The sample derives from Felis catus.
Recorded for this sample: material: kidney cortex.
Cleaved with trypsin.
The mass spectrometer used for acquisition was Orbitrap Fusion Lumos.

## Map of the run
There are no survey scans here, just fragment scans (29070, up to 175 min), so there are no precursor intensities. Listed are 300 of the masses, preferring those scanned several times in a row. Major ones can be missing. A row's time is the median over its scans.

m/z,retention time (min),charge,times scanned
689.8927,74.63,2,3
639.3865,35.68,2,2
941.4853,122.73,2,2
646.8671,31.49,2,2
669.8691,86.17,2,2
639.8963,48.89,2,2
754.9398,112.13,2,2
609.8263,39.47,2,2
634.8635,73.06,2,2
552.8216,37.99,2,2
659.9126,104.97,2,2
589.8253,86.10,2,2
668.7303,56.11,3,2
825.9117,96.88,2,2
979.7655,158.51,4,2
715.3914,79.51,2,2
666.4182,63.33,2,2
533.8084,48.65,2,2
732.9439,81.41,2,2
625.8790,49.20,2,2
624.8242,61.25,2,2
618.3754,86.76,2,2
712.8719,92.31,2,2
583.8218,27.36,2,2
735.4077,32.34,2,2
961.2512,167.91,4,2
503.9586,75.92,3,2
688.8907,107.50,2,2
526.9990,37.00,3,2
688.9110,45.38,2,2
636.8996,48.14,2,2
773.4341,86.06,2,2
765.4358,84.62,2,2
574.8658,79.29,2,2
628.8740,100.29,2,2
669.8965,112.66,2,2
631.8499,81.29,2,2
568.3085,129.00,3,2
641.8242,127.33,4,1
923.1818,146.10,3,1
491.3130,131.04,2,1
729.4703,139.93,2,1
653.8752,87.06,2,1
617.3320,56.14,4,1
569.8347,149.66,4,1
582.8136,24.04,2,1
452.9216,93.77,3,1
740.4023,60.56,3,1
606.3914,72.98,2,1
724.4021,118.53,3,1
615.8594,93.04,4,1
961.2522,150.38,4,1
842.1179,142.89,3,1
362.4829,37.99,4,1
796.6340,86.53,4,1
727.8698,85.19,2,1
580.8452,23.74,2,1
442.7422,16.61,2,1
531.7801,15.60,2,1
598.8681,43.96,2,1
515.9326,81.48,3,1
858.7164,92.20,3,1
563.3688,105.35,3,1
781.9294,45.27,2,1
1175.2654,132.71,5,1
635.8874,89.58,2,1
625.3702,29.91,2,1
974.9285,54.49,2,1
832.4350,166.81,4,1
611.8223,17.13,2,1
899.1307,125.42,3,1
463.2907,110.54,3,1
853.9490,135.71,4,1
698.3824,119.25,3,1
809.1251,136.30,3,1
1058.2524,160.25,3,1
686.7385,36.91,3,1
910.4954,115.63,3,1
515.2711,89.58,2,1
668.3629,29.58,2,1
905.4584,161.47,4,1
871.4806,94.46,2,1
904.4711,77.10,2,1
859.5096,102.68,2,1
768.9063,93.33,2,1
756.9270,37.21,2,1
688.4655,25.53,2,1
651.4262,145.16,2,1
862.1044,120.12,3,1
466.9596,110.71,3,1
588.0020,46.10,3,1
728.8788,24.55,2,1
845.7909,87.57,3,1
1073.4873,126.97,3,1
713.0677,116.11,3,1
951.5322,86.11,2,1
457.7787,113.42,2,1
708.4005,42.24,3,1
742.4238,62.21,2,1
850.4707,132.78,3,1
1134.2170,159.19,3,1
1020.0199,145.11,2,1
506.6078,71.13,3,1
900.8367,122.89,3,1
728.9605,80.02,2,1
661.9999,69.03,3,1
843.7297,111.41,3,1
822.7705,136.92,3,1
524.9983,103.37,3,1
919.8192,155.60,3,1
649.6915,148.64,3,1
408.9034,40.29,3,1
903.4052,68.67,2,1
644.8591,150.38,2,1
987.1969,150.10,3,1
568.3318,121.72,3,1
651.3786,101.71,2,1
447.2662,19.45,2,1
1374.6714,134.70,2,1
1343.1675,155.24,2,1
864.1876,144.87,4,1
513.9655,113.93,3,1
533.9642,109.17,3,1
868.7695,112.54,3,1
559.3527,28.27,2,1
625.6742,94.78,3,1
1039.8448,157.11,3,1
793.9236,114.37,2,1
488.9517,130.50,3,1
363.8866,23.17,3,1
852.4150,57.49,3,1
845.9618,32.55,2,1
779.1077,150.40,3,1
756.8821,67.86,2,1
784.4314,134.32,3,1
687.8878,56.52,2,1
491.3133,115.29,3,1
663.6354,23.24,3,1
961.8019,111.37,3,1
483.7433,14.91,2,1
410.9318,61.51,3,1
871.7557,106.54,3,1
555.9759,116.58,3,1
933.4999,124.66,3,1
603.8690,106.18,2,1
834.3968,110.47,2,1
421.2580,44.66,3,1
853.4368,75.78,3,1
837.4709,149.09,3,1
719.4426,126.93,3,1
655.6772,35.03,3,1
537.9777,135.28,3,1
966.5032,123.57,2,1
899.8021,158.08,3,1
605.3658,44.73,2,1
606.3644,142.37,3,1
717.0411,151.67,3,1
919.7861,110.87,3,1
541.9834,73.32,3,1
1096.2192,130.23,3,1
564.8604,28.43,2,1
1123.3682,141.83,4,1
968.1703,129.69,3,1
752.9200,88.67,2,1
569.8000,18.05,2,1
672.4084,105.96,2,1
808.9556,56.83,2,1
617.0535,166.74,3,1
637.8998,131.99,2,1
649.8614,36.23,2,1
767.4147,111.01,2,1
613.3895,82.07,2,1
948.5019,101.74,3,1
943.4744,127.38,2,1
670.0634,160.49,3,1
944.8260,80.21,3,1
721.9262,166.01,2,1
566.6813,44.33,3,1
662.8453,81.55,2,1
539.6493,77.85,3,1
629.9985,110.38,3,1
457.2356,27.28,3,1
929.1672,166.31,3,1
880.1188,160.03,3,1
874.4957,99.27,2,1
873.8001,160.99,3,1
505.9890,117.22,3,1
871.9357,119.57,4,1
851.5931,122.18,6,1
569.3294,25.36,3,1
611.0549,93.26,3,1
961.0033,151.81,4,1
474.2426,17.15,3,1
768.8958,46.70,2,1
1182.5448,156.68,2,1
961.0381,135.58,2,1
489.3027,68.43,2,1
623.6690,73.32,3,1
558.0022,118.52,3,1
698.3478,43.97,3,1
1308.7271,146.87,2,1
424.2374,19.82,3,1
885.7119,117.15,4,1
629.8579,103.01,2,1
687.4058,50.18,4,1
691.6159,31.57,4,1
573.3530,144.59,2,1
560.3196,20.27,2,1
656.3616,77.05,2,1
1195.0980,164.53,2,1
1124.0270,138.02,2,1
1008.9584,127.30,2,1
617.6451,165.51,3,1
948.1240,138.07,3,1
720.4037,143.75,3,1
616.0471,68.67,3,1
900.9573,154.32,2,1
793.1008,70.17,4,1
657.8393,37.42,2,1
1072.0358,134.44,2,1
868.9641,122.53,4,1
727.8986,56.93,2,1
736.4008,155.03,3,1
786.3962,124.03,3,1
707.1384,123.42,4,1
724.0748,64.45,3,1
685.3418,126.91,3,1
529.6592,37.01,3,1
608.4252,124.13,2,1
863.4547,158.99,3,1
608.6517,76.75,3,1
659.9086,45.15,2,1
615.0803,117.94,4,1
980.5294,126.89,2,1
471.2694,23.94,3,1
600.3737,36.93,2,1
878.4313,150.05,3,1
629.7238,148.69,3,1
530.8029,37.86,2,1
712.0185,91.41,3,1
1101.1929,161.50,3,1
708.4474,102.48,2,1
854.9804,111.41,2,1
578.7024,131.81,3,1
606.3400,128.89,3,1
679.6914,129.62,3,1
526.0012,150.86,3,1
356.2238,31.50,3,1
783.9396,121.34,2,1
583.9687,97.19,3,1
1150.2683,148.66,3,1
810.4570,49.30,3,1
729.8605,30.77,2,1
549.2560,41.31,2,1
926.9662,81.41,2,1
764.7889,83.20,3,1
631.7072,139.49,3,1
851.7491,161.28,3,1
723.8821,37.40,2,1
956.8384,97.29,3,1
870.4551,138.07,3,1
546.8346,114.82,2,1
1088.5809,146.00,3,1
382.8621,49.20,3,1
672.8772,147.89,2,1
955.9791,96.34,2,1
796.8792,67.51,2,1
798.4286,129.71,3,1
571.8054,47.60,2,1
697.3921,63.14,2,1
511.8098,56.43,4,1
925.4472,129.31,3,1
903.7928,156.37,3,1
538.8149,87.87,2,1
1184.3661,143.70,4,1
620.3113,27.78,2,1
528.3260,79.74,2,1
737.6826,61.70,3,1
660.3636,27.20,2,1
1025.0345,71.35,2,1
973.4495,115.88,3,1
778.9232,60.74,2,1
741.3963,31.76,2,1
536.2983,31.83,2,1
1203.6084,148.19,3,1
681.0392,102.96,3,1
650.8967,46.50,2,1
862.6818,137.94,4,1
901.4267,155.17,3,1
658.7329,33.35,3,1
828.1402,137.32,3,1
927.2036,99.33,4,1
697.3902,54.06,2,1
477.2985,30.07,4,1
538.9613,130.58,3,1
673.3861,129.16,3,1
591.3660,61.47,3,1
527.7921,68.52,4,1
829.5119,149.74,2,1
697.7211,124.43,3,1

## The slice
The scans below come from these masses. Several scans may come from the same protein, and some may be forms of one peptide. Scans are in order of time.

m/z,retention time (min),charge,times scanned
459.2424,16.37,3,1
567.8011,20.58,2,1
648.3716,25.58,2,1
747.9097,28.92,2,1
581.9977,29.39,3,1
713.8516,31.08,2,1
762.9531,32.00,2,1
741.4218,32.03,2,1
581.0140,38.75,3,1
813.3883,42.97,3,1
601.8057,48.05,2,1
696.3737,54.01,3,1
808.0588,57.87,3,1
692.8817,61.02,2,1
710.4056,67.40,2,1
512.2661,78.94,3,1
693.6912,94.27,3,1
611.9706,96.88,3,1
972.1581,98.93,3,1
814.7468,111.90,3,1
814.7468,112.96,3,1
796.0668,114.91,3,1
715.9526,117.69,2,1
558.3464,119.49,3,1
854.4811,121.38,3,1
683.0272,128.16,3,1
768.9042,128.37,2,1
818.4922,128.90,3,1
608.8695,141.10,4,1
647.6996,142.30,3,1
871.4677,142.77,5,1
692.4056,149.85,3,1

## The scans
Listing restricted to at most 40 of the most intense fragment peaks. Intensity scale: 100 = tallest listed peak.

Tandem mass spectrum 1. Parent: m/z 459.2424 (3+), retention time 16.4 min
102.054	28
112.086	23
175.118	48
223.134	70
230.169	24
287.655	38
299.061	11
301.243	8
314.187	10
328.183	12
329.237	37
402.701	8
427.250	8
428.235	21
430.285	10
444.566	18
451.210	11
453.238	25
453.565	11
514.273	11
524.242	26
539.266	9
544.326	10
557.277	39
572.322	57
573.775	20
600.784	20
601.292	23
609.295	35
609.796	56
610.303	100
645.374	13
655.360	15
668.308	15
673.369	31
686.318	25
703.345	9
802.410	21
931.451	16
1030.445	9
What each peak is: 175.118 -> y1, 223.134 -> y3^2+, 287.655 -> y4^2+, 703.345 -> y5, 402.701 -> y6^2+, 524.242 -> y8^2+, 329.237 -> b1, 572.322 -> b3, 673.369 -> b4, 802.410 -> b5, 931.451 -> b6, 427.250 -> y3-H2O, 428.235 -> y3-NH3, 557.277 -> y4-NH3, 686.318 -> y5-NH3, 451.210 -> y7-NH3^2+, 1030.445 -> y8-NH3, 655.360 -> b4-H2O, 301.243 -> a1, 430.285 -> a2, 544.326 -> a3, 645.374 -> a4, 453.238 -> parent-H2O^3+, 453.565 -> parent-NH3^3+, 102.054 -> imm. E, 112.086 -> imm. R-NH3, 230.169 -> intact tag
Candidate: [TMT6plex]-VENTEENRR
Probability: 99%
Protein: Fructose-bisphosphate aldolase (ALDOB, A0ABI7WN22)

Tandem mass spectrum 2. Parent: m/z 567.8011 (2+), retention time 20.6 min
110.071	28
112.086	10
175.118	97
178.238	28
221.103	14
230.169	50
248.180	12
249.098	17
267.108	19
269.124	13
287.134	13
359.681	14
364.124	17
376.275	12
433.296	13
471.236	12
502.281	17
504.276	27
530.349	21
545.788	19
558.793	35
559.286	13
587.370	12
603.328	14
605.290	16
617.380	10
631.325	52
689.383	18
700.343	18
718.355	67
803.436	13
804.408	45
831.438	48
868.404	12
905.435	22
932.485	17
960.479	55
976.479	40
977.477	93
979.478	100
What each peak is: 175.118 -> y1, 504.276 -> y4, 502.281 -> b3, 631.325 -> b4, 718.355 -> b5, 831.438 -> b6, 960.479 -> b7, 287.134 -> y2-NH3, 700.343 -> b5-H2O, 603.328 -> a4, 932.485 -> a7, 558.793 -> parent-H2O^2+, 559.286 -> parent-NH3^2+, 112.086 -> imm. R-NH3, 230.169 -> intact tag
Candidate: [TMT6plex]-GTNESLER
Probability: 98%
Protein: Vimentin (VIM, A0ABI7YXG4)

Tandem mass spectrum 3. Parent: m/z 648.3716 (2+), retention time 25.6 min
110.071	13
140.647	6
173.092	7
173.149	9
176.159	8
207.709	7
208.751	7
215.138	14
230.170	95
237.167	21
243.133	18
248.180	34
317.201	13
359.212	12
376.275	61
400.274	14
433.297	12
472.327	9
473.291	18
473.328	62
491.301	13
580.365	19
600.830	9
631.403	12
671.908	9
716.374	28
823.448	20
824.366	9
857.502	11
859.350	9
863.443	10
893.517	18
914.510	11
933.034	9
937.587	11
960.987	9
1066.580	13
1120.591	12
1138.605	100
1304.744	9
What each peak is: 376.275 -> y1, 433.297 -> y2, 580.365 -> y3, 823.448 -> y6, 473.291 -> b2, 716.374 -> b5, 863.443 -> b6, 230.170 -> intact tag
Candidate: K[TMT6plex]DGADFGK[TMT6plex]
Probability: 50%
Competing matches: [TMT6plex]-KDGADFGK[TMT6plex] (confidence 10%)
Protein: Fructose-bisphosphate aldolase (ALDOB, A0ABI7WN22), if the peptide is right

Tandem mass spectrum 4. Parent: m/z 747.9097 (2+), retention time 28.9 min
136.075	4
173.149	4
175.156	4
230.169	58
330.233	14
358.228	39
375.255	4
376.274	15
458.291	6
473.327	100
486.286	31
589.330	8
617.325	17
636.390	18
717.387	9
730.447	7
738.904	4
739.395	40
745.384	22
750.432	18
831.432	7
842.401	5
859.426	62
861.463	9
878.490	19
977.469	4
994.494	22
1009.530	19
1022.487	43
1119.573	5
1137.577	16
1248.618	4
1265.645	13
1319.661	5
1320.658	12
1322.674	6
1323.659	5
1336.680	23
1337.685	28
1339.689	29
What each peak is: 376.274 -> y1, 473.327 -> y2, 636.390 -> y3, 750.432 -> y4, 878.490 -> y5, 1009.530 -> y6, 358.228 -> b1, 486.286 -> b2, 617.325 -> b3, 745.384 -> b4, 859.426 -> b5, 1022.487 -> b6, 861.463 -> y5-NH3, 842.401 -> b5-NH3, 330.233 -> a1, 458.291 -> a2, 589.330 -> a3, 717.387 -> a4, 831.432 -> a5, 994.494 -> a6, 738.904 -> parent-H2O^2+, 739.395 -> parent-NH3^2+, 136.075 -> imm. Y, 230.169 -> intact tag
Candidate: [TMT6plex]-QQMQNYPK[TMT6plex]
Probability: 99%
Protein: CD63 antigen (CD63, Q76B49)

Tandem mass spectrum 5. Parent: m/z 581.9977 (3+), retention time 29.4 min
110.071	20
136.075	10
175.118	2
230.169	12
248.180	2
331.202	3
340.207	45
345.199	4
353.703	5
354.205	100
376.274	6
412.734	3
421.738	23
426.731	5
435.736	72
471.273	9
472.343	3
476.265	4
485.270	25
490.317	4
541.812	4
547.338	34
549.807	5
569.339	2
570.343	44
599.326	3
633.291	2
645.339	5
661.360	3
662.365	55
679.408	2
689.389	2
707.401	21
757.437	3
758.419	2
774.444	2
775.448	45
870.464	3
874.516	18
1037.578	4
What each peak is: nothing assigned
Candidate: no reliable match

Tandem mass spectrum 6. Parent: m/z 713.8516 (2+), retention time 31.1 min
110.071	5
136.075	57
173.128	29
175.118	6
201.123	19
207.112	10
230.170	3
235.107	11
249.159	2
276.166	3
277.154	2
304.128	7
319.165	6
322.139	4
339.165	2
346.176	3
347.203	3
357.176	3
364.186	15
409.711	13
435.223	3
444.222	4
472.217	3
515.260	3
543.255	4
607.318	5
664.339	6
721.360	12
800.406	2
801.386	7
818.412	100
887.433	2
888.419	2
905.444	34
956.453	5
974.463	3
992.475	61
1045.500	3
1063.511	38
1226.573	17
What each peak is: 175.118 -> y1, 276.166 -> y2, 347.203 -> y3, 607.318 -> y5, 664.339 -> y6, 721.360 -> y7, 818.412 -> y8, 409.711 -> y8^2+, 905.444 -> y9, 992.475 -> y10, 1063.511 -> y11, 1226.573 -> y12, 201.123 -> b2, 364.186 -> b3, 435.223 -> b4, 800.406 -> y8-H2O, 801.386 -> y8-NH3, 887.433 -> y9-H2O, 888.419 -> y9-NH3, 444.222 -> y9-H2O^2+, 974.463 -> y10-H2O, 1045.500 -> y11-H2O, 346.176 -> b3-H2O, 173.128 -> a2, 207.112 -> int(YA-CO), 235.107 -> int(YA), 249.159 -> int(LY-CO), 277.154 -> int(LY), 304.128 -> int(YAS-H2O), 322.139 -> int(YAS), 472.217 -> int(PGGPY), 543.255 -> int(PGGPYA), 136.075 -> imm. Y
Candidate: SLYASSPGGPYATR
Probability: 99%
Protein: Vimentin (VIM, A0ABI7YXG4)

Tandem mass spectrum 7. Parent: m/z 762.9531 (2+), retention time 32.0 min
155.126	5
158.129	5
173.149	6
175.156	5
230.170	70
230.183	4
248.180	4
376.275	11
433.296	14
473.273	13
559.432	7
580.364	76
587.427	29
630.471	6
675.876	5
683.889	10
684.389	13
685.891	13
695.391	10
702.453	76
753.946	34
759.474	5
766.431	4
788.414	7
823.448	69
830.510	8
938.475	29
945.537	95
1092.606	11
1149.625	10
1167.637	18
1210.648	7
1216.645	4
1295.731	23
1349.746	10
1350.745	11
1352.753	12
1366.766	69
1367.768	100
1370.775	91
What each peak is: 376.275 -> y1, 433.296 -> y2, 580.364 -> y3, 695.391 -> y4, 766.431 -> y5, 823.448 -> y6, 938.475 -> y7, 587.427 -> b1, 702.453 -> b2, 759.474 -> b3, 830.510 -> b4, 945.537 -> b5, 473.273 -> b5^2+, 1092.606 -> b6, 1149.625 -> b7, 559.432 -> a1, 753.946 -> parent-H2O^2+, 230.170 -> intact tag
Candidate: [TMT6plex]-K[TMT6plex]DGADFGK[TMT6plex]
Probability: 99%
Protein: Fructose-bisphosphate aldolase (ALDOB, A0ABI7WN22)

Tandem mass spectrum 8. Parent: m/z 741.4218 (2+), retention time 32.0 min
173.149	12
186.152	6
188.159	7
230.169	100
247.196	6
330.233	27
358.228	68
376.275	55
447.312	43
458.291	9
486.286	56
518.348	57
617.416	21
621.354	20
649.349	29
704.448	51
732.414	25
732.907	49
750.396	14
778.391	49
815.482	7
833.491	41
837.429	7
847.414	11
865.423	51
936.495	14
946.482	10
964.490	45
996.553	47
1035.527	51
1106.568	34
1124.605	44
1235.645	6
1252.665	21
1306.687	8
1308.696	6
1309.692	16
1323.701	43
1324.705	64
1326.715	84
What each peak is: 376.275 -> y1, 447.312 -> y2, 518.348 -> y3, 617.416 -> y4, 704.448 -> y5, 833.491 -> y6, 996.553 -> y7, 1124.605 -> y8, 358.228 -> b1, 486.286 -> b2, 649.349 -> b3, 778.391 -> b4, 865.423 -> b5, 964.490 -> b6, 1035.527 -> b7, 1106.568 -> b8, 815.482 -> y6-H2O, 847.414 -> b5-H2O, 946.482 -> b6-H2O, 330.233 -> a1, 458.291 -> a2, 621.354 -> a3, 750.396 -> a4, 837.429 -> a5, 936.495 -> a6, 732.414 -> parent-H2O^2+, 732.907 -> parent-NH3^2+, 230.169 -> intact tag
Candidate: [TMT6plex]-QQYESVAAK[TMT6plex]
Probability: 99%
Protein: Vimentin (VIM, A0ABI7YXG4)

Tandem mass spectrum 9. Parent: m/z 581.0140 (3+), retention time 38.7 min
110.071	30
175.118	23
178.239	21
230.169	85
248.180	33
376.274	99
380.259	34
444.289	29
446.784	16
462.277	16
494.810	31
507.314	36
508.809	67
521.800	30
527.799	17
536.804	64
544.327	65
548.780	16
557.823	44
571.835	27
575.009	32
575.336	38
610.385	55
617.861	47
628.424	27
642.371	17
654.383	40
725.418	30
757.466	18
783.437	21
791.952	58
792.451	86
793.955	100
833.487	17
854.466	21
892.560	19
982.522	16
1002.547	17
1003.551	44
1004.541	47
What each peak is: 376.274 -> y1, 507.314 -> y2, 654.383 -> y3, 725.418 -> y4, 854.466 -> y5, 982.522 -> y6, 380.259 -> b3^2+, 444.289 -> b4^2+, 508.809 -> b5^2+, 544.327 -> b6^2+, 617.861 -> b7^2+, 575.009 -> parent-H2O^3+, 575.336 -> parent-NH3^3+, 230.169 -> intact tag
Candidate: [TMT6plex]-K[TMT6plex]ATQEAFMK[TMT6plex]
Probability: 99%
Protein: Fructose-bisphosphate aldolase (ALDOB, A0ABI7WN22)

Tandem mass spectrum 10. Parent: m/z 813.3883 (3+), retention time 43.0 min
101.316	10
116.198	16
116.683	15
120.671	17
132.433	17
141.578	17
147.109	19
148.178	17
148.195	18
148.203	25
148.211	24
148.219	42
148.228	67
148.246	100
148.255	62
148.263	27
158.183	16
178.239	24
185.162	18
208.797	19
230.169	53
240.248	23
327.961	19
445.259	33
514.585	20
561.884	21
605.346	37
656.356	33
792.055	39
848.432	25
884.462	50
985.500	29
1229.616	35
What each peak is: 445.259 -> b2, 656.356 -> b4, 884.462 -> b6, 985.500 -> b7, 848.432 -> y7-CH4SO, 1229.616 -> y10-CH4SO, 792.055 -> parent-CH4SO^3+, 230.169 -> intact tag
Candidate: [TMT6plex]-SQPNLDTC[Carbamidomethyl]PFHDQPHLM[Oxidation]R
Probability: 60%
Protein: Cystatin C (CST3, D5MTH1), if the peptide is right

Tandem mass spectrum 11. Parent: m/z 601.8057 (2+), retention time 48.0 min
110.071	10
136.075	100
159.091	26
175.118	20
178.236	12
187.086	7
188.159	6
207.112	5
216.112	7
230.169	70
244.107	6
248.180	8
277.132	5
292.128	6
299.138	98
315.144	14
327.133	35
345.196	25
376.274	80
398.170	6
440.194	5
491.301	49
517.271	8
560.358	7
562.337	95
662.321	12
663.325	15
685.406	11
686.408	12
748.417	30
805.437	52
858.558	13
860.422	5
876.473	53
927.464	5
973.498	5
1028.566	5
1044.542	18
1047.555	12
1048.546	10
What each peak is: 376.274 -> y1, 491.301 -> y2, 562.337 -> y3, 748.417 -> y4, 805.437 -> y5, 876.473 -> y6, 327.133 -> b2, 398.170 -> b3, 299.138 -> a2, 216.112 -> int(GW-CO), 244.107 -> int(GW), 292.128 -> int(YAG), 315.144 -> int(AGW), 136.075 -> imm. Y, 159.091 -> imm. W, 230.169 -> intact tag
Candidate: YYAGWADK[TMT6plex]
Probability: 99%
Protein: Aldehyde dehydrogenase domain-containing protein (ALDH2, A0ABI8ADG5)

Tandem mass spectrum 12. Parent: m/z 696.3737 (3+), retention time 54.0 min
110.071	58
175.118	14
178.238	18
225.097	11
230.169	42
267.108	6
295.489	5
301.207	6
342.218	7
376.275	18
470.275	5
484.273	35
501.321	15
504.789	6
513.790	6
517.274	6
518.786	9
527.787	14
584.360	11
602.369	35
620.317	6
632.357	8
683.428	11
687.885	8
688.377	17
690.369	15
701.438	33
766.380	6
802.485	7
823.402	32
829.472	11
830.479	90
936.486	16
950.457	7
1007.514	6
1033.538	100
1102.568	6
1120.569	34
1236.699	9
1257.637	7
What each peak is: 175.118 -> y1, 766.380 -> y7, 823.402 -> y8, 936.486 -> y9, 1033.538 -> y10, 517.274 -> y10^2+, 1120.569 -> y11, 1257.637 -> y12, 301.207 -> b1, 501.321 -> b3, 602.369 -> b4, 701.438 -> b5, 830.479 -> b6, 484.273 -> b7^2+, 527.787 -> b8^2+, 1102.568 -> y11-H2O, 620.317 -> y12-H2O^2+, 584.360 -> b4-H2O, 683.428 -> b5-H2O, 518.786 -> b8-H2O^2+, 802.485 -> a6, 690.369 -> parent-H2O^3+, 225.097 -> int(HS), 267.108 -> int(EH), 110.071 -> imm. H, 230.169 -> intact tag
Candidate: [TMT6plex]-ATVTVEHSPLGGNYASVR
Probability: 99%
Protein: Protein FAM151A (FAM151A, A0ABI7YS76)

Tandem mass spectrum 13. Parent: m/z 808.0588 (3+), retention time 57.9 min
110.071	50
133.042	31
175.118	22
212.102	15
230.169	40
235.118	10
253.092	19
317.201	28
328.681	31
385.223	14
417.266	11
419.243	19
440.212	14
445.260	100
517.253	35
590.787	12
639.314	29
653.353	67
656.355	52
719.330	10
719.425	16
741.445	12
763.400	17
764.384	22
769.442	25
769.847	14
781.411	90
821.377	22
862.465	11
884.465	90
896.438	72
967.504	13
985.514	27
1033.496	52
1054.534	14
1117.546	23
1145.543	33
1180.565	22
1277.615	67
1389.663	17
What each peak is: 175.118 -> y1, 419.243 -> y3, 653.353 -> y5, 781.411 -> y6, 896.438 -> y7, 1033.496 -> y8, 517.253 -> y8^2+, 1180.565 -> y9, 590.787 -> y9^2+, 1277.615 -> y10, 639.314 -> y10^2+, 719.330 -> y11^2+, 769.847 -> y12^2+, 317.201 -> b1, 445.260 -> b2, 656.355 -> b4, 769.442 -> b5, 884.465 -> b6, 985.514 -> b7, 1145.543 -> b8, 1389.663 -> b10, 821.377 -> b12^2+, 764.384 -> y6-NH3, 440.212 -> y7-NH3^2+, 967.504 -> b7-H2O, 417.266 -> a2, 741.445 -> a5, 1117.546 -> a8, 212.102 -> int(PN), 235.118 -> int(PH), 253.092 -> int(HD), 110.071 -> imm. H, 133.042 -> imm. C(cam), 230.169 -> intact tag
Candidate: [TMT6plex]-SQPNLDTC[Carbamidomethyl]PFHDQPHLMR
Probability: 99%
Protein: Cystatin C (CST3, D5MTH1)

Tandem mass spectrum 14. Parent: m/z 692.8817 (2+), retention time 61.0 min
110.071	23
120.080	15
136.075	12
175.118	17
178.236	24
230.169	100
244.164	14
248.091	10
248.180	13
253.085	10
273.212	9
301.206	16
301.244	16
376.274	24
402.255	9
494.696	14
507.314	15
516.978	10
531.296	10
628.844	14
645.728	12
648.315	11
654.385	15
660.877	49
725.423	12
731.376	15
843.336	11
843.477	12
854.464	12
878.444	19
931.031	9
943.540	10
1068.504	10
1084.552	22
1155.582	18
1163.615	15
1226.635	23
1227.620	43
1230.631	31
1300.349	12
Against scan 9, this peptide measures about 356.27 Da lighter. The peaks in common include that scan's y1, y2, y3, y4 and y5.
What each peak is: 376.274 -> y1, 507.314 -> y2, 654.385 -> y3, 725.423 -> y4, 854.464 -> y5, 1084.552 -> y7, 301.206 -> b1, 402.255 -> b2, 531.296 -> b3, 731.376 -> b5, 878.444 -> b6, 273.212 -> a1, 120.080 -> imm. F, 230.169 -> intact tag
Candidate: [TMT6plex]-ATQ[Deamidated]EAFMK[TMT6plex]
Probability: 99%
Protein: Fructose-bisphosphate aldolase (ALDOB, A0ABI7WN22)

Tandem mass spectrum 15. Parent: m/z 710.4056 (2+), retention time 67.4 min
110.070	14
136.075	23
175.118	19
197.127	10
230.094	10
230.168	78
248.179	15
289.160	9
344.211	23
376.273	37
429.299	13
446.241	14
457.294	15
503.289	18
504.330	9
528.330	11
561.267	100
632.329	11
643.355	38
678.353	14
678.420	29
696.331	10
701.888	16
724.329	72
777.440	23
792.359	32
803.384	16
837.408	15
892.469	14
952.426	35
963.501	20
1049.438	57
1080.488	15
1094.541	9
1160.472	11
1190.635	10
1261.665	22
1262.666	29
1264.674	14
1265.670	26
What each peak is: 376.273 -> y1, 504.330 -> y2, 777.440 -> y4, 892.469 -> y5, 963.501 -> y6, 344.211 -> b1, 457.294 -> b2, 528.330 -> b3, 643.355 -> b4, 803.384 -> b5, 429.299 -> a2, 701.888 -> parent-NH3^2+, 230.168 -> intact tag
Candidate: [TMT6plex]-NLADC[Carbamidomethyl]LQK[TMT6plex]
Probability: 99%
Protein: Large ribosomal subunit protein mL62 (MRPL58, A0ABI8AKI9)

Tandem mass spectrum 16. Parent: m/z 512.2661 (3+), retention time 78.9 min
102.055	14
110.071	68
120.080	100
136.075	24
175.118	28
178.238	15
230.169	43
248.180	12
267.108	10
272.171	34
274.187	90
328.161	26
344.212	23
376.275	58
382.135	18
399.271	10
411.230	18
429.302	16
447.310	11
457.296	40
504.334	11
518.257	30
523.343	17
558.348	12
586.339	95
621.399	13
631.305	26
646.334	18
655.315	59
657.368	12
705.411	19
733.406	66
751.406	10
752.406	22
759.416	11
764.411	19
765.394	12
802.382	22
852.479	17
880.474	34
What each peak is: 175.118 -> y1, 274.187 -> y2, 518.257 -> y4, 655.315 -> y5, 328.161 -> y5^2+, 802.382 -> y6, 344.212 -> b1, 457.296 -> b2, 586.339 -> b3, 733.406 -> b4, 880.474 -> b5, 631.305 -> b8^2+, 429.302 -> a2, 558.348 -> a3, 705.411 -> a4, 852.479 -> a5, 267.108 -> int(HE), 382.135 -> int(HED), 102.055 -> imm. E, 110.071 -> imm. H, 120.080 -> imm. F, 230.169 -> intact tag
Candidate: [TMT6plex]-NLEFFHEDVR
Probability: 99%
Protein: Actin interacting protein 3-like C-terminal domain-containing protein (KIAA1217, A0ABI7XN02)

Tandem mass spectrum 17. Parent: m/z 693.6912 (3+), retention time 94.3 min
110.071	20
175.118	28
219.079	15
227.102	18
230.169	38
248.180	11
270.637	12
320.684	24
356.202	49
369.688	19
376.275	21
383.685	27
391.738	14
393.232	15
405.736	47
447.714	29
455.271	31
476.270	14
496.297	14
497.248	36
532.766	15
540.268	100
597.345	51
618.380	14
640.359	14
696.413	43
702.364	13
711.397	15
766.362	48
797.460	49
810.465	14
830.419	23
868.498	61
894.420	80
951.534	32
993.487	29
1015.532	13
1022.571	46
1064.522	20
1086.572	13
What each peak is: 175.118 -> y1, 496.297 -> y4, 597.345 -> y5, 696.413 -> y6, 797.460 -> y7, 868.498 -> y8, 1015.532 -> y9, 1086.572 -> y10, 393.232 -> b1, 540.268 -> b2, 766.362 -> b4, 894.420 -> b5, 993.487 -> b6, 1064.522 -> b7, 951.534 -> y9-CH4SO, 1022.571 -> y10-CH4SO, 476.270 -> b2-CH4SO, 702.364 -> b4-CH4SO, 830.419 -> b5-CH4SO, 219.079 -> int(AM[Oxidation]), 227.102 -> int(PE), 110.071 -> imm. H, 230.169 -> intact tag
Candidate: [TMT6plex]-YM[Oxidation]PEQVAM[Oxidation]ATVTALHR
Probability: 99%
Protein: Fructose-bisphosphate aldolase (ALDOB, A0ABI7WN22)

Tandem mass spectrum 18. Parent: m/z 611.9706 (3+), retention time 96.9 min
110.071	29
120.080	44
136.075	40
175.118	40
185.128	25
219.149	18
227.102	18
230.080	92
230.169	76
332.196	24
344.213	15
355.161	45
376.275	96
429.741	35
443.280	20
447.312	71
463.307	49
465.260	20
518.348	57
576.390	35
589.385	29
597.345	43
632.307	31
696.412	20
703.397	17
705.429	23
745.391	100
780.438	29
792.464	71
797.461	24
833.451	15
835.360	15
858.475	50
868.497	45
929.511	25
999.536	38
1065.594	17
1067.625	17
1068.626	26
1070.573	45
Against scan 17, this peptide measures about 245.16 Da lighter. Recurring here: scan 17's y1, y5, y6, y7 and y8.
What each peak is: 175.118 -> y1, 597.345 -> y5, 696.412 -> y6, 797.461 -> y7, 868.497 -> y8, 999.536 -> y9, 1070.573 -> y10, 835.360 -> b7, 780.438 -> y7-NH3, 355.161 -> int(PEQ), 110.071 -> imm. H, 136.075 -> imm. Y
Candidate: YM[Oxidation]PEQVAMATVTALHR
Probability: 80%
Competing matches: YMP[Oxidation]EQVAMATVTALHR (confidence 5%)
Protein: Fructose-bisphosphate aldolase (ALDOB, A0ABI7WN22)

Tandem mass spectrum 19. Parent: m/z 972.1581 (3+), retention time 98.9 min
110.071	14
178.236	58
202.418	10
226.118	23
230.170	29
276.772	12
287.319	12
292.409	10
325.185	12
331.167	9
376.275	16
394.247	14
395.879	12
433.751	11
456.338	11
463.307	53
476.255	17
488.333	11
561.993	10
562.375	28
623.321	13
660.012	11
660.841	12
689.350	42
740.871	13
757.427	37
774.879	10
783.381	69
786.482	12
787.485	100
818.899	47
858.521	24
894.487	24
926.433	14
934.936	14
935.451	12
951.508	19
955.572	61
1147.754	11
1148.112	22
What each peak is: 376.275 -> y1, 463.307 -> y2, 562.375 -> y3, 787.485 -> y5, 394.247 -> y5^2+, 858.521 -> y6, 955.572 -> y7, 456.338 -> b2, 757.427 -> b5, 894.487 -> b6, 951.508 -> b7, 476.255 -> b7^2+, 660.841 -> b11^2+, 689.350 -> b12^2+, 783.381 -> b14^2+, 818.899 -> b15^2+, 623.321 -> b10-H2O^2+, 226.118 -> int(PQ), 325.185 -> int(PQV), 110.071 -> imm. H, 230.170 -> intact tag
Candidate: [TMT6plex]-LLEGDHGPNTGGMGAYC[Carbamidomethyl]PAPQVSK[TMT6plex]
Probability: 99%
Protein: Trifunctional purine biosynthetic protein adenosine-3 (GART, A0ABI7YY15)

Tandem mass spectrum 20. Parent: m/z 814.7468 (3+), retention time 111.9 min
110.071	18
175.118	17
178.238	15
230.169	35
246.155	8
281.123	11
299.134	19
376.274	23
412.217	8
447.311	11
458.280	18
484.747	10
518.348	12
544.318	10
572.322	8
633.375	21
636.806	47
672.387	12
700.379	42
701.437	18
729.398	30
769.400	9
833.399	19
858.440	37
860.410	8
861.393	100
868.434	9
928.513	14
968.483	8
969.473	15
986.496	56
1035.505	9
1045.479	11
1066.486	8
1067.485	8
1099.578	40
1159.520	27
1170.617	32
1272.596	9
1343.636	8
What each peak is: 175.118 -> y1, 246.155 -> y2, 544.318 -> y5, 729.398 -> y7, 858.440 -> y8, 986.496 -> y9, 1099.578 -> y10, 1170.617 -> y11, 458.280 -> b2, 572.322 -> b3, 700.379 -> b4, 860.410 -> b5, 1159.520 -> b8, 1272.596 -> b9, 1343.636 -> b10, 968.483 -> y9-H2O, 969.473 -> y9-NH3, 484.747 -> y9-H2O^2+, 672.387 -> a4, 230.169 -> intact tag
Candidate: [TMT6plex]-IDNQC[Carbamidomethyl]PSN[Deamidated]LAIQENANALAR
Probability: 50%
Competing matches: [TMT6plex]-IDNQ[Deamidated]C[Carbamidomethyl]PSNLAIQENANALAR (confidence 5%)
Protein: Fructose-bisphosphate aldolase (ALDOB, A0ABI7WN22), if the peptide is right

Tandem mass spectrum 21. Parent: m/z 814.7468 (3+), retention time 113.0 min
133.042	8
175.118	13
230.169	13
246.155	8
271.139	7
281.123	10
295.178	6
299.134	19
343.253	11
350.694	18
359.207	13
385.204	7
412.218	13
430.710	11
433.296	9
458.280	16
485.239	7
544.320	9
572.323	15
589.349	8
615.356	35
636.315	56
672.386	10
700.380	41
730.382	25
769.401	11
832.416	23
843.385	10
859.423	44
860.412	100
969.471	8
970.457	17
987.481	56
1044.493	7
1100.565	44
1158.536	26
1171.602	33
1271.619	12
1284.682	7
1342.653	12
What each peak is: 175.118 -> y1, 246.155 -> y2, 544.320 -> y5, 615.356 -> y6, 730.382 -> y7, 859.423 -> y8, 987.481 -> y9, 1100.565 -> y10, 1171.602 -> y11, 1284.682 -> y12, 343.253 -> b1, 458.280 -> b2, 572.323 -> b3, 700.380 -> b4, 860.412 -> b5, 1044.493 -> b7, 1158.536 -> b8, 1271.619 -> b9, 1342.653 -> b10, 969.471 -> y9-H2O, 970.457 -> y9-NH3, 485.239 -> y9-H2O^2+, 843.385 -> b5-NH3, 672.386 -> a4, 832.416 -> a5, 281.123 -> int(PSN-H2O), 299.134 -> int(PSN), 412.218 -> int(PSNL), 133.042 -> imm. C(cam), 230.169 -> intact tag
Candidate: [TMT6plex]-IDNQC[Carbamidomethyl]PSNLAIQEN[Deamidated]ANALAR
Probability: 99%
Protein: Fructose-bisphosphate aldolase (ALDOB, A0ABI7WN22)

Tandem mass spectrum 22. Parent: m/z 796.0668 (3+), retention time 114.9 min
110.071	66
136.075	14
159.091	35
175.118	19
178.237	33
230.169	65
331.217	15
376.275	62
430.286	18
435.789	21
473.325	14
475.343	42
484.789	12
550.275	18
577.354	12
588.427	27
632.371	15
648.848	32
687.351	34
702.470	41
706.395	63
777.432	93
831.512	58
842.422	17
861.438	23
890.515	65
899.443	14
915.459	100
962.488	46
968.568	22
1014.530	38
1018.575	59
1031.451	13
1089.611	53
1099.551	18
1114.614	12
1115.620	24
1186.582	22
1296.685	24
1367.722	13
What each peak is: 175.118 -> y1, 632.371 -> y6, 861.438 -> y8, 962.488 -> y9, 1099.551 -> y10, 550.275 -> y10^2+, 1186.582 -> y11, 687.351 -> b4, 915.459 -> b6, 1014.530 -> b7, 110.071 -> imm. H, 159.091 -> imm. W, 230.169 -> intact tag
Candidate: [TMT6plex]-QVDDLDVWSHTNDTIGSVR
Probability: 99%
Protein: ubiquitinyl hydrolase 1 (USP9X, A0ABI7VT63)
Probably co-isolated: [TMT6plex]-TVFEALQAPAC[Carbamidomethyl]HENLVK[TMT6plex], 3+, precursor 795.77. Ions: 376.275 -> y1, 430.286 -> b2, 475.343 -> y2, 577.354 -> b3, 588.427 -> y3, 702.470 -> y4, 706.395 -> b4, 777.432 -> b5, 831.512 -> y5, 890.515 -> b6, 968.568 -> y6, 1018.575 -> b7, 1089.611 -> b8, 1296.685 -> y9, 1367.722 -> y10

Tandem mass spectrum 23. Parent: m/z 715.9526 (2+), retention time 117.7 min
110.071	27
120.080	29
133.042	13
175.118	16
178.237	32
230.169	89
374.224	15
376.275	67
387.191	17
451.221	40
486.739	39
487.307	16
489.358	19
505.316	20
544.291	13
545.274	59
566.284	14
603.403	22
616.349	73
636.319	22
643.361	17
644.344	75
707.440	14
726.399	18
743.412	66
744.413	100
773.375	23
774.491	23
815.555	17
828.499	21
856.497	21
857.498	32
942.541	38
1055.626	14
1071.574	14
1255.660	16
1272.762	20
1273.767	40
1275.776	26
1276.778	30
What each peak is: 376.275 -> y1, 489.358 -> y2, 603.403 -> y3, 815.555 -> y5, 374.224 -> b2, 487.307 -> b3, 616.349 -> b4, 828.499 -> b6, 942.541 -> b7, 1055.626 -> b8, 707.440 -> parent-NH3^2+, 230.169 -> intact tag
Candidate: [TMT6plex]-GSLEVLNLK[TMT6plex]
Probability: 99%
Protein: Ribosome maturation protein SBDS (SBDS, A0ABI7XM75)

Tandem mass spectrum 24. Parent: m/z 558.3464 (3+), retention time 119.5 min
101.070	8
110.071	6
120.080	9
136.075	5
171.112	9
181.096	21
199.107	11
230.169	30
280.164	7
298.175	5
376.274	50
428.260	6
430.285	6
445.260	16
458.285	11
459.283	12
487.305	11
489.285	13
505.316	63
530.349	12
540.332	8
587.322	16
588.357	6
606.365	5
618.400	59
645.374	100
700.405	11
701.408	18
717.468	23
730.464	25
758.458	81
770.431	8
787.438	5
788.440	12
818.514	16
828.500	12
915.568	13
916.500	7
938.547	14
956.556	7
What each peak is: 376.274 -> y1, 505.316 -> y2, 618.400 -> y3, 717.468 -> y4, 818.514 -> y5, 915.568 -> y6, 458.285 -> y6^2+, 489.285 -> b3, 588.357 -> b4, 645.374 -> b5, 758.458 -> b6, 956.556 -> b8, 487.305 -> y2-H2O, 938.547 -> b8-H2O, 730.464 -> a6, 171.112 -> int(GL), 181.096 -> int(PT-H2O), 199.107 -> int(PT), 280.164 -> int(PTV-H2O), 298.175 -> int(PTV), 230.169 -> intact tag
Candidate: [TMT6plex]-ASTVGLPTVLEK[TMT6plex]
Probability: 99%
Protein: Peroxisomal bifunctional enzyme (EHHADH, A0ABI8A615)

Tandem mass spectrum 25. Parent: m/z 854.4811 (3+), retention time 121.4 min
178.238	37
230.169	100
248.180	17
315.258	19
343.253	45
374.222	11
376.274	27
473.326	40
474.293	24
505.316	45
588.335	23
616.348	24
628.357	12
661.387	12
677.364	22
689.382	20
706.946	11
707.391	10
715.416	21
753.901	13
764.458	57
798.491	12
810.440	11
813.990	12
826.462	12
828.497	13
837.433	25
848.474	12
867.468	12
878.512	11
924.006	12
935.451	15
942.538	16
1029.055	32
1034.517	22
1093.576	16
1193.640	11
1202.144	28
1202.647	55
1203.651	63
Against scan 23, this peptide measures about 1130.53 Da heavier. Shared peaks include scan 23's b2, b4, b6, b7 and y1.
What each peak is: 376.274 -> y1, 505.316 -> y2, 677.364 -> y4, 935.451 -> y6, 1034.517 -> y7, 753.901 -> y9^2+, 810.440 -> y10^2+, 867.468 -> y11^2+, 924.006 -> y12^2+, 374.222 -> b2, 616.348 -> b4, 715.416 -> b5, 828.497 -> b6, 942.538 -> b7, 706.946 -> b9^2+, 764.458 -> b10^2+, 813.990 -> b11^2+, 878.512 -> b12^2+, 1029.055 -> b15^2+, 1093.576 -> b16^2+, 848.474 -> parent-H2O^3+, 230.169 -> intact tag
Candidate: [TMT6plex]-GSLEVLNLK[TMT6plex]DVEEGDEK[TMT6plex]
Probability: 99%
Protein: Ribosome maturation protein SBDS (SBDS, A0ABI7XM75)

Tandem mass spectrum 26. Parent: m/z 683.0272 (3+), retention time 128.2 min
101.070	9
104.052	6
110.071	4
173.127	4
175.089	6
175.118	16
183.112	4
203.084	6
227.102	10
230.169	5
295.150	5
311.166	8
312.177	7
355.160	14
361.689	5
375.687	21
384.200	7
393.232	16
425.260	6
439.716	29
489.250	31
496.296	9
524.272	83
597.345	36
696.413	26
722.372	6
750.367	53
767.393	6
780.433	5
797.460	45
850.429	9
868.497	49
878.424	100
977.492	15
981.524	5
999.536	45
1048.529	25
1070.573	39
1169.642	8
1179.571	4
Against scan 17, the neutral mass is about 31.99 Da lighter. The peaks in common include that scan's b1, y1, y4, y5, y6, y7 and y8.
What each peak is: 175.118 -> y1, 312.177 -> y2, 425.260 -> y3, 496.296 -> y4, 597.345 -> y5, 696.413 -> y6, 797.460 -> y7, 868.497 -> y8, 999.536 -> y9, 1070.573 -> y10, 1169.642 -> y11, 393.232 -> b1, 524.272 -> b2, 750.367 -> b4, 878.424 -> b5, 977.492 -> b6, 1048.529 -> b7, 1179.571 -> b8, 295.150 -> y2-NH3, 780.433 -> y7-NH3, 981.524 -> y9-H2O, 722.372 -> a4, 850.429 -> a5, 175.089 -> int(AM-CO), 203.084 -> int(AM), 227.102 -> int(PE), 355.160 -> int(PEQ), 101.070 -> imm. Q, 104.052 -> imm. M, 110.071 -> imm. H, 230.169 -> intact tag
Candidate: [TMT6plex]-YMPEQVAMATVTALHR
Probability: 99%
Protein: Fructose-bisphosphate aldolase (ALDOB, A0ABI7WN22)

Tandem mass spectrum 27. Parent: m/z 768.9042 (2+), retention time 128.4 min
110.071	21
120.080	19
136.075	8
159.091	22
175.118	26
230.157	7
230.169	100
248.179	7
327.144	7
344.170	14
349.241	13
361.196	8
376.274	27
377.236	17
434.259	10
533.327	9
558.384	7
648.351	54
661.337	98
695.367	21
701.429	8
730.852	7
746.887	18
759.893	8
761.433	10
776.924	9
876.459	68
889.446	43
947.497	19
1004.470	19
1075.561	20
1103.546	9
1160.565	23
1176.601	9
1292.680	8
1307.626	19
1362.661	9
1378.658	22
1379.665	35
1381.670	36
What each peak is: 175.118 -> y1, 361.196 -> y2, 661.337 -> y5, 889.446 -> y7, 1004.470 -> y8, 1103.546 -> y9, 1160.565 -> y10, 377.236 -> b1, 434.259 -> b2, 533.327 -> b3, 648.351 -> b4, 761.433 -> b5, 876.459 -> b6, 947.497 -> b7, 1075.561 -> b8, 1176.601 -> b9, 344.170 -> y2-NH3, 349.241 -> a1, 759.893 -> parent-H2O^2+, 120.080 -> imm. F, 159.091 -> imm. W, 230.169 -> intact tag
Candidate: [TMT6plex]-FGVDLDAQTWR
Probability: 99%
Protein: Trifunctional purine biosynthetic protein adenosine-3 (GART, A0ABI7YY15)

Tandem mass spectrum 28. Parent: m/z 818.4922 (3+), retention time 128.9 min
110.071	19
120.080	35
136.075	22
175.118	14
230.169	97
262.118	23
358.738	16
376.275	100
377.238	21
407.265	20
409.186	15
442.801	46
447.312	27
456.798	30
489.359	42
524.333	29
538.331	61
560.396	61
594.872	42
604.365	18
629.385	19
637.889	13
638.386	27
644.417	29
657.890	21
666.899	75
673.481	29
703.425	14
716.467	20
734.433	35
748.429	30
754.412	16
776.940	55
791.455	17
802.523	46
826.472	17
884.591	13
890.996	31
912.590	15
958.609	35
What each peak is: 376.275 -> y1, 489.359 -> y2, 560.396 -> y3, 673.481 -> y4, 802.523 -> y5, 958.609 -> y7, 716.467 -> b2, 358.738 -> b2^2+, 407.265 -> b3^2+, 912.590 -> b4, 456.798 -> b4^2+, 538.331 -> b5^2+, 594.872 -> b6^2+, 638.386 -> b7^2+, 666.899 -> b8^2+, 748.429 -> b9^2+, 776.940 -> b10^2+, 826.472 -> b11^2+, 890.996 -> b12^2+, 629.385 -> b7-H2O^2+, 657.890 -> b8-H2O^2+, 884.591 -> a4, 136.075 -> imm. Y, 230.169 -> intact tag
Candidate: [TMT6plex]-K[TMT6plex]EPVYLSGYGVELAIK[TMT6plex]
Probability: 99%
Protein: UDP-glucose glycoprotein glucosyltransferase 1 (UGGT1, A0ABI7YAP5)

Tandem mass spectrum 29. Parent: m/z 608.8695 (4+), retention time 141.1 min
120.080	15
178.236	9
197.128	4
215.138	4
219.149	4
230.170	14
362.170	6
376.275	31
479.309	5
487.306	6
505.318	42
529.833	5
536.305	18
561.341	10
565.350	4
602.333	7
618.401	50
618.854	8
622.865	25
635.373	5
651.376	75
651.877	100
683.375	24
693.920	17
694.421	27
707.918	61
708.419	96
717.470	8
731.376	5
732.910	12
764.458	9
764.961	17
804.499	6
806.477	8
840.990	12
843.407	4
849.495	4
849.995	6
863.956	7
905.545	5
What each peak is: 376.275 -> y1, 505.318 -> y2, 618.401 -> y3, 717.470 -> y4, 804.499 -> y5, 905.545 -> y6, 479.309 -> b4^2+, 529.833 -> b5^2+, 565.350 -> b6^2+, 622.865 -> b7^2+, 651.376 -> b8^2+, 707.918 -> b9^2+, 764.458 -> b10^2+, 487.306 -> y2-H2O, 806.477 -> b11-NH3^2+, 849.495 -> b12-H2O^2+, 197.128 -> int(IT-H2O), 215.138 -> int(IT), 230.170 -> intact tag, 651.877 -> b8^2+ isotope, 708.419 -> b9^2+ isotope, 764.961 -> b10^2+ isotope, 849.995 -> b12-H2O^2+ isotope
Candidate: [TMT6plex]-K[TMT6plex]QLETADGIITSVLEK[TMT6plex]
Probability: 99%
Protein: Peroxisomal bifunctional enzyme (EHHADH, A0ABI8A615)

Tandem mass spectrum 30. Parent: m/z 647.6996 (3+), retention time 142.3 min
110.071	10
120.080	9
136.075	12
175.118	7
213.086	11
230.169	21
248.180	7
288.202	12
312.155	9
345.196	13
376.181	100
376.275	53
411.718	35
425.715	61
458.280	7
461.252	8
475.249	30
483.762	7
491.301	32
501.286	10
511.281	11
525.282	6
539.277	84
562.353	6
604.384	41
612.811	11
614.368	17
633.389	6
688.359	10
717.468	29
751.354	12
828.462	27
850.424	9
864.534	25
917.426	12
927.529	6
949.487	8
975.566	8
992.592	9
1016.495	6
What each peak is: 376.275 -> y1, 491.301 -> y2, 604.384 -> y3, 717.468 -> y4, 864.534 -> y5, 992.592 -> y6, 345.196 -> b1, 539.277 -> b3, 751.354 -> b5, 376.181 -> b5^2+, 850.424 -> b6, 425.715 -> b6^2+, 949.487 -> b7, 475.249 -> b7^2+, 612.811 -> b9^2+, 975.566 -> y6-NH3, 511.281 -> a3, 213.086 -> int(PD), 312.155 -> int(PDV), 110.071 -> imm. H, 120.080 -> imm. F, 230.169 -> intact tag
Candidate: [TMT6plex]-N[Deamidated]GHPDVVQFLLDK[TMT6plex]
Probability: 99%
Protein: NAD-capped RNA hydrolase NUDT12 (NUDT12, A0ABI7Z6I1)

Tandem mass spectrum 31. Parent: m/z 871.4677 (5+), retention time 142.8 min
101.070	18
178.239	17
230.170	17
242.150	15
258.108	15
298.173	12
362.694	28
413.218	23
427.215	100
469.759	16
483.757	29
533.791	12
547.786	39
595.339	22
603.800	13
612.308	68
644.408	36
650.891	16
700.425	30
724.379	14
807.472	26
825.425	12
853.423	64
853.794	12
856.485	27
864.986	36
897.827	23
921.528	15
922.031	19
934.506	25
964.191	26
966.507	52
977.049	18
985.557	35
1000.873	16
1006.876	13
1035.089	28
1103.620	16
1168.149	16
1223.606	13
What each peak is: 644.408 -> y6, 856.485 -> y8, 650.891 -> y10^2+, 700.425 -> y11^2+, 807.472 -> y13^2+, 864.986 -> y14^2+, 921.528 -> y15^2+, 985.557 -> y16^2+, 1035.089 -> y17^2+, 1103.620 -> y18^2+, 595.339 -> b3, 298.173 -> b3^2+, 724.379 -> b4, 362.694 -> b4^2+, 853.423 -> b5, 427.215 -> b5^2+, 966.507 -> b6, 483.757 -> b6^2+, 547.786 -> b7^2+, 1223.606 -> b8, 612.308 -> b8^2+, 977.049 -> y16-NH3^2+, 603.800 -> b8-NH3^2+, 825.425 -> a5, 242.150 -> int(IQ), 258.108 -> int(QE), 101.070 -> imm. Q, 230.170 -> intact tag, 922.031 -> y15^2+ isotope
Candidate: [TMT6plex]-LHDEEIQELQAQIQDQHVQIDVDVSK[TMT6plex]PDLTAALR
Probability: 90%
Protein: Vimentin (VIM, A0ABI7YXG4)

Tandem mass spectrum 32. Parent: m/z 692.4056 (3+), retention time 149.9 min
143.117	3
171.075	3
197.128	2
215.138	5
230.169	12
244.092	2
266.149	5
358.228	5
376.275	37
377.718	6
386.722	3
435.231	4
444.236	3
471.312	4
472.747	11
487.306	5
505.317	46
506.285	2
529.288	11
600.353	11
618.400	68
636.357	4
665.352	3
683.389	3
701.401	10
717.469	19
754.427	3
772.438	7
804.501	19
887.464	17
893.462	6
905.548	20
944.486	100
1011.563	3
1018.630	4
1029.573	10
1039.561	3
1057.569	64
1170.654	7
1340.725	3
Against scan 29, the neutral mass is about 357.25 Da lighter. The peaks in common include that scan's y1, y2, y3, y4, y5 and y6.
What each peak is: 376.275 -> y1, 505.317 -> y2, 618.400 -> y3, 717.469 -> y4, 804.501 -> y5, 905.548 -> y6, 1018.630 -> y7, 358.228 -> b1, 471.312 -> b2, 600.353 -> b3, 701.401 -> b4, 772.438 -> b5, 887.464 -> b6, 944.486 -> b7, 1057.569 -> b8, 1170.654 -> b9, 487.306 -> y2-H2O, 683.389 -> b4-H2O, 754.427 -> b5-H2O, 1039.561 -> b8-H2O, 1340.725 -> b11-H2O, 1029.573 -> a8, 197.128 -> int(IT-H2O), 215.138 -> int(IT), 244.092 -> int(ADG), 230.169 -> intact tag
Candidate: [TMT6plex]-QLETADGIITSVLEK[TMT6plex]
Probability: 99%
Protein: Peroxisomal bifunctional enzyme (EHHADH, A0ABI8A615)

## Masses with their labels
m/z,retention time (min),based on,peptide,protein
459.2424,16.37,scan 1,[TMT6plex]-VENTEENRR,ALDOB
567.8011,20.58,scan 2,[TMT6plex]-GTNESLER,VIM
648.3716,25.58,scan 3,K[TMT6plex]DGADFGK[TMT6plex] (only a guess),"ALDOB, if the peptide is right"
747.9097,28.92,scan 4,[TMT6plex]-QQMQNYPK[TMT6plex],CD63
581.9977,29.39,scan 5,no label,-
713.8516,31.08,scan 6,SLYASSPGGPYATR,VIM
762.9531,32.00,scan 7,[TMT6plex]-K[TMT6plex]DGADFGK[TMT6plex],ALDOB
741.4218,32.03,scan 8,[TMT6plex]-QQYESVAAK[TMT6plex],VIM
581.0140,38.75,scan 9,[TMT6plex]-K[TMT6plex]ATQEAFMK[TMT6plex],ALDOB
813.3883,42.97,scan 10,[TMT6plex]-SQPNLDTC[Carbamidomethyl]PFHDQPHLM[Oxidation]R (uncertain),"CST3, if the peptide is right"
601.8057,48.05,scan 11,YYAGWADK[TMT6plex],ALDH2
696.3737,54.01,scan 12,[TMT6plex]-ATVTVEHSPLGGNYASVR,FAM151A
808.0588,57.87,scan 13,[TMT6plex]-SQPNLDTC[Carbamidomethyl]PFHDQPHLMR,CST3
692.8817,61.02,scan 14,[TMT6plex]-ATQ[Deamidated]EAFMK[TMT6plex],ALDOB
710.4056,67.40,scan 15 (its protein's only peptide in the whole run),[TMT6plex]-NLADC[Carbamidomethyl]LQK[TMT6plex],MRPL58 (rests on one peptide)
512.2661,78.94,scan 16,[TMT6plex]-NLEFFHEDVR,Actin interacting protein 3-like C-terminal domain-containing protein (A0ABI7XN02)
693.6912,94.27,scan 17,[TMT6plex]-YM[Oxidation]PEQVAM[Oxidation]ATVTALHR,ALDOB
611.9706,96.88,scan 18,YM[Oxidation]PEQVAMATVTALHR (site uncertain),ALDOB
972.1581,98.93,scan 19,[TMT6plex]-LLEGDHGPNTGGMGAYC[Carbamidomethyl]PAPQVSK[TMT6plex],GART
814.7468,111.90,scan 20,[TMT6plex]-IDNQC[Carbamidomethyl]PSN[Deamidated]LAIQENANALAR (uncertain),"ALDOB, if the peptide is right"
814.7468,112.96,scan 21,[TMT6plex]-IDNQC[Carbamidomethyl]PSNLAIQEN[Deamidated]ANALAR,ALDOB
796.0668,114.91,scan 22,[TMT6plex]-QVDDLDVWSHTNDTIGSVR,USP9X
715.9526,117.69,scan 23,[TMT6plex]-GSLEVLNLK[TMT6plex],SBDS
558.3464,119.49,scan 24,[TMT6plex]-ASTVGLPTVLEK[TMT6plex],EHHADH
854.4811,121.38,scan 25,[TMT6plex]-GSLEVLNLK[TMT6plex]DVEEGDEK[TMT6plex],SBDS
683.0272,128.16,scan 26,[TMT6plex]-YMPEQVAMATVTALHR,ALDOB
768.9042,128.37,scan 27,[TMT6plex]-FGVDLDAQTWR,GART
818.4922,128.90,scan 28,[TMT6plex]-K[TMT6plex]EPVYLSGYGVELAIK[TMT6plex],UGGT1
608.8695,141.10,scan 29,[TMT6plex]-K[TMT6plex]QLETADGIITSVLEK[TMT6plex],EHHADH
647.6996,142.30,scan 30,[TMT6plex]-N[Deamidated]GHPDVVQFLLDK[TMT6plex],NUDT12
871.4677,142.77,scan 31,[TMT6plex]-LHDEEIQELQAQIQDQHVQIDVDVSK[TMT6plex]PDLTAALR,VIM
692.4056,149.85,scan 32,[TMT6plex]-QLETADGIITSVLEK[TMT6plex],EHHADH

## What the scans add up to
- Scans 1, 7, 9, 14, 17, 18, 21 and 26: 6 peptides of Fructose-bisphosphate aldolase (ALDOB, A0ABI7WN22). These scans cover residues 77-85, 168-175, 182-201, 272-287 and 350-358 of its 392 residues. Scans 3 and 20 may belong here too.
- Scans 2, 6, 8 and 31: 4 peptides of Vimentin (VIM, A0ABI7YXG4). These scans cover residues 51-64, 237-270, 274-282 and 335-342 of its 466 residues.
- Scans 19 and 27: 2 peptides of Trifunctional purine biosynthetic protein adenosine-3 (GART, A0ABI7YY15). These scans cover residues 221-244 and 698-708 of its 1009 residues.
- Scans 23 and 25: 2 peptides of Ribosome maturation protein SBDS (SBDS, A0ABI7XM75). These scans cover residues 232-248 of its 250 residues.
- Scans 24, 29 and 32: 3 peptides of Peroxisomal bifunctional enzyme (EHHADH, A0ABI8A615). These scans cover residues 414-429 and 750-761 of its 806 residues.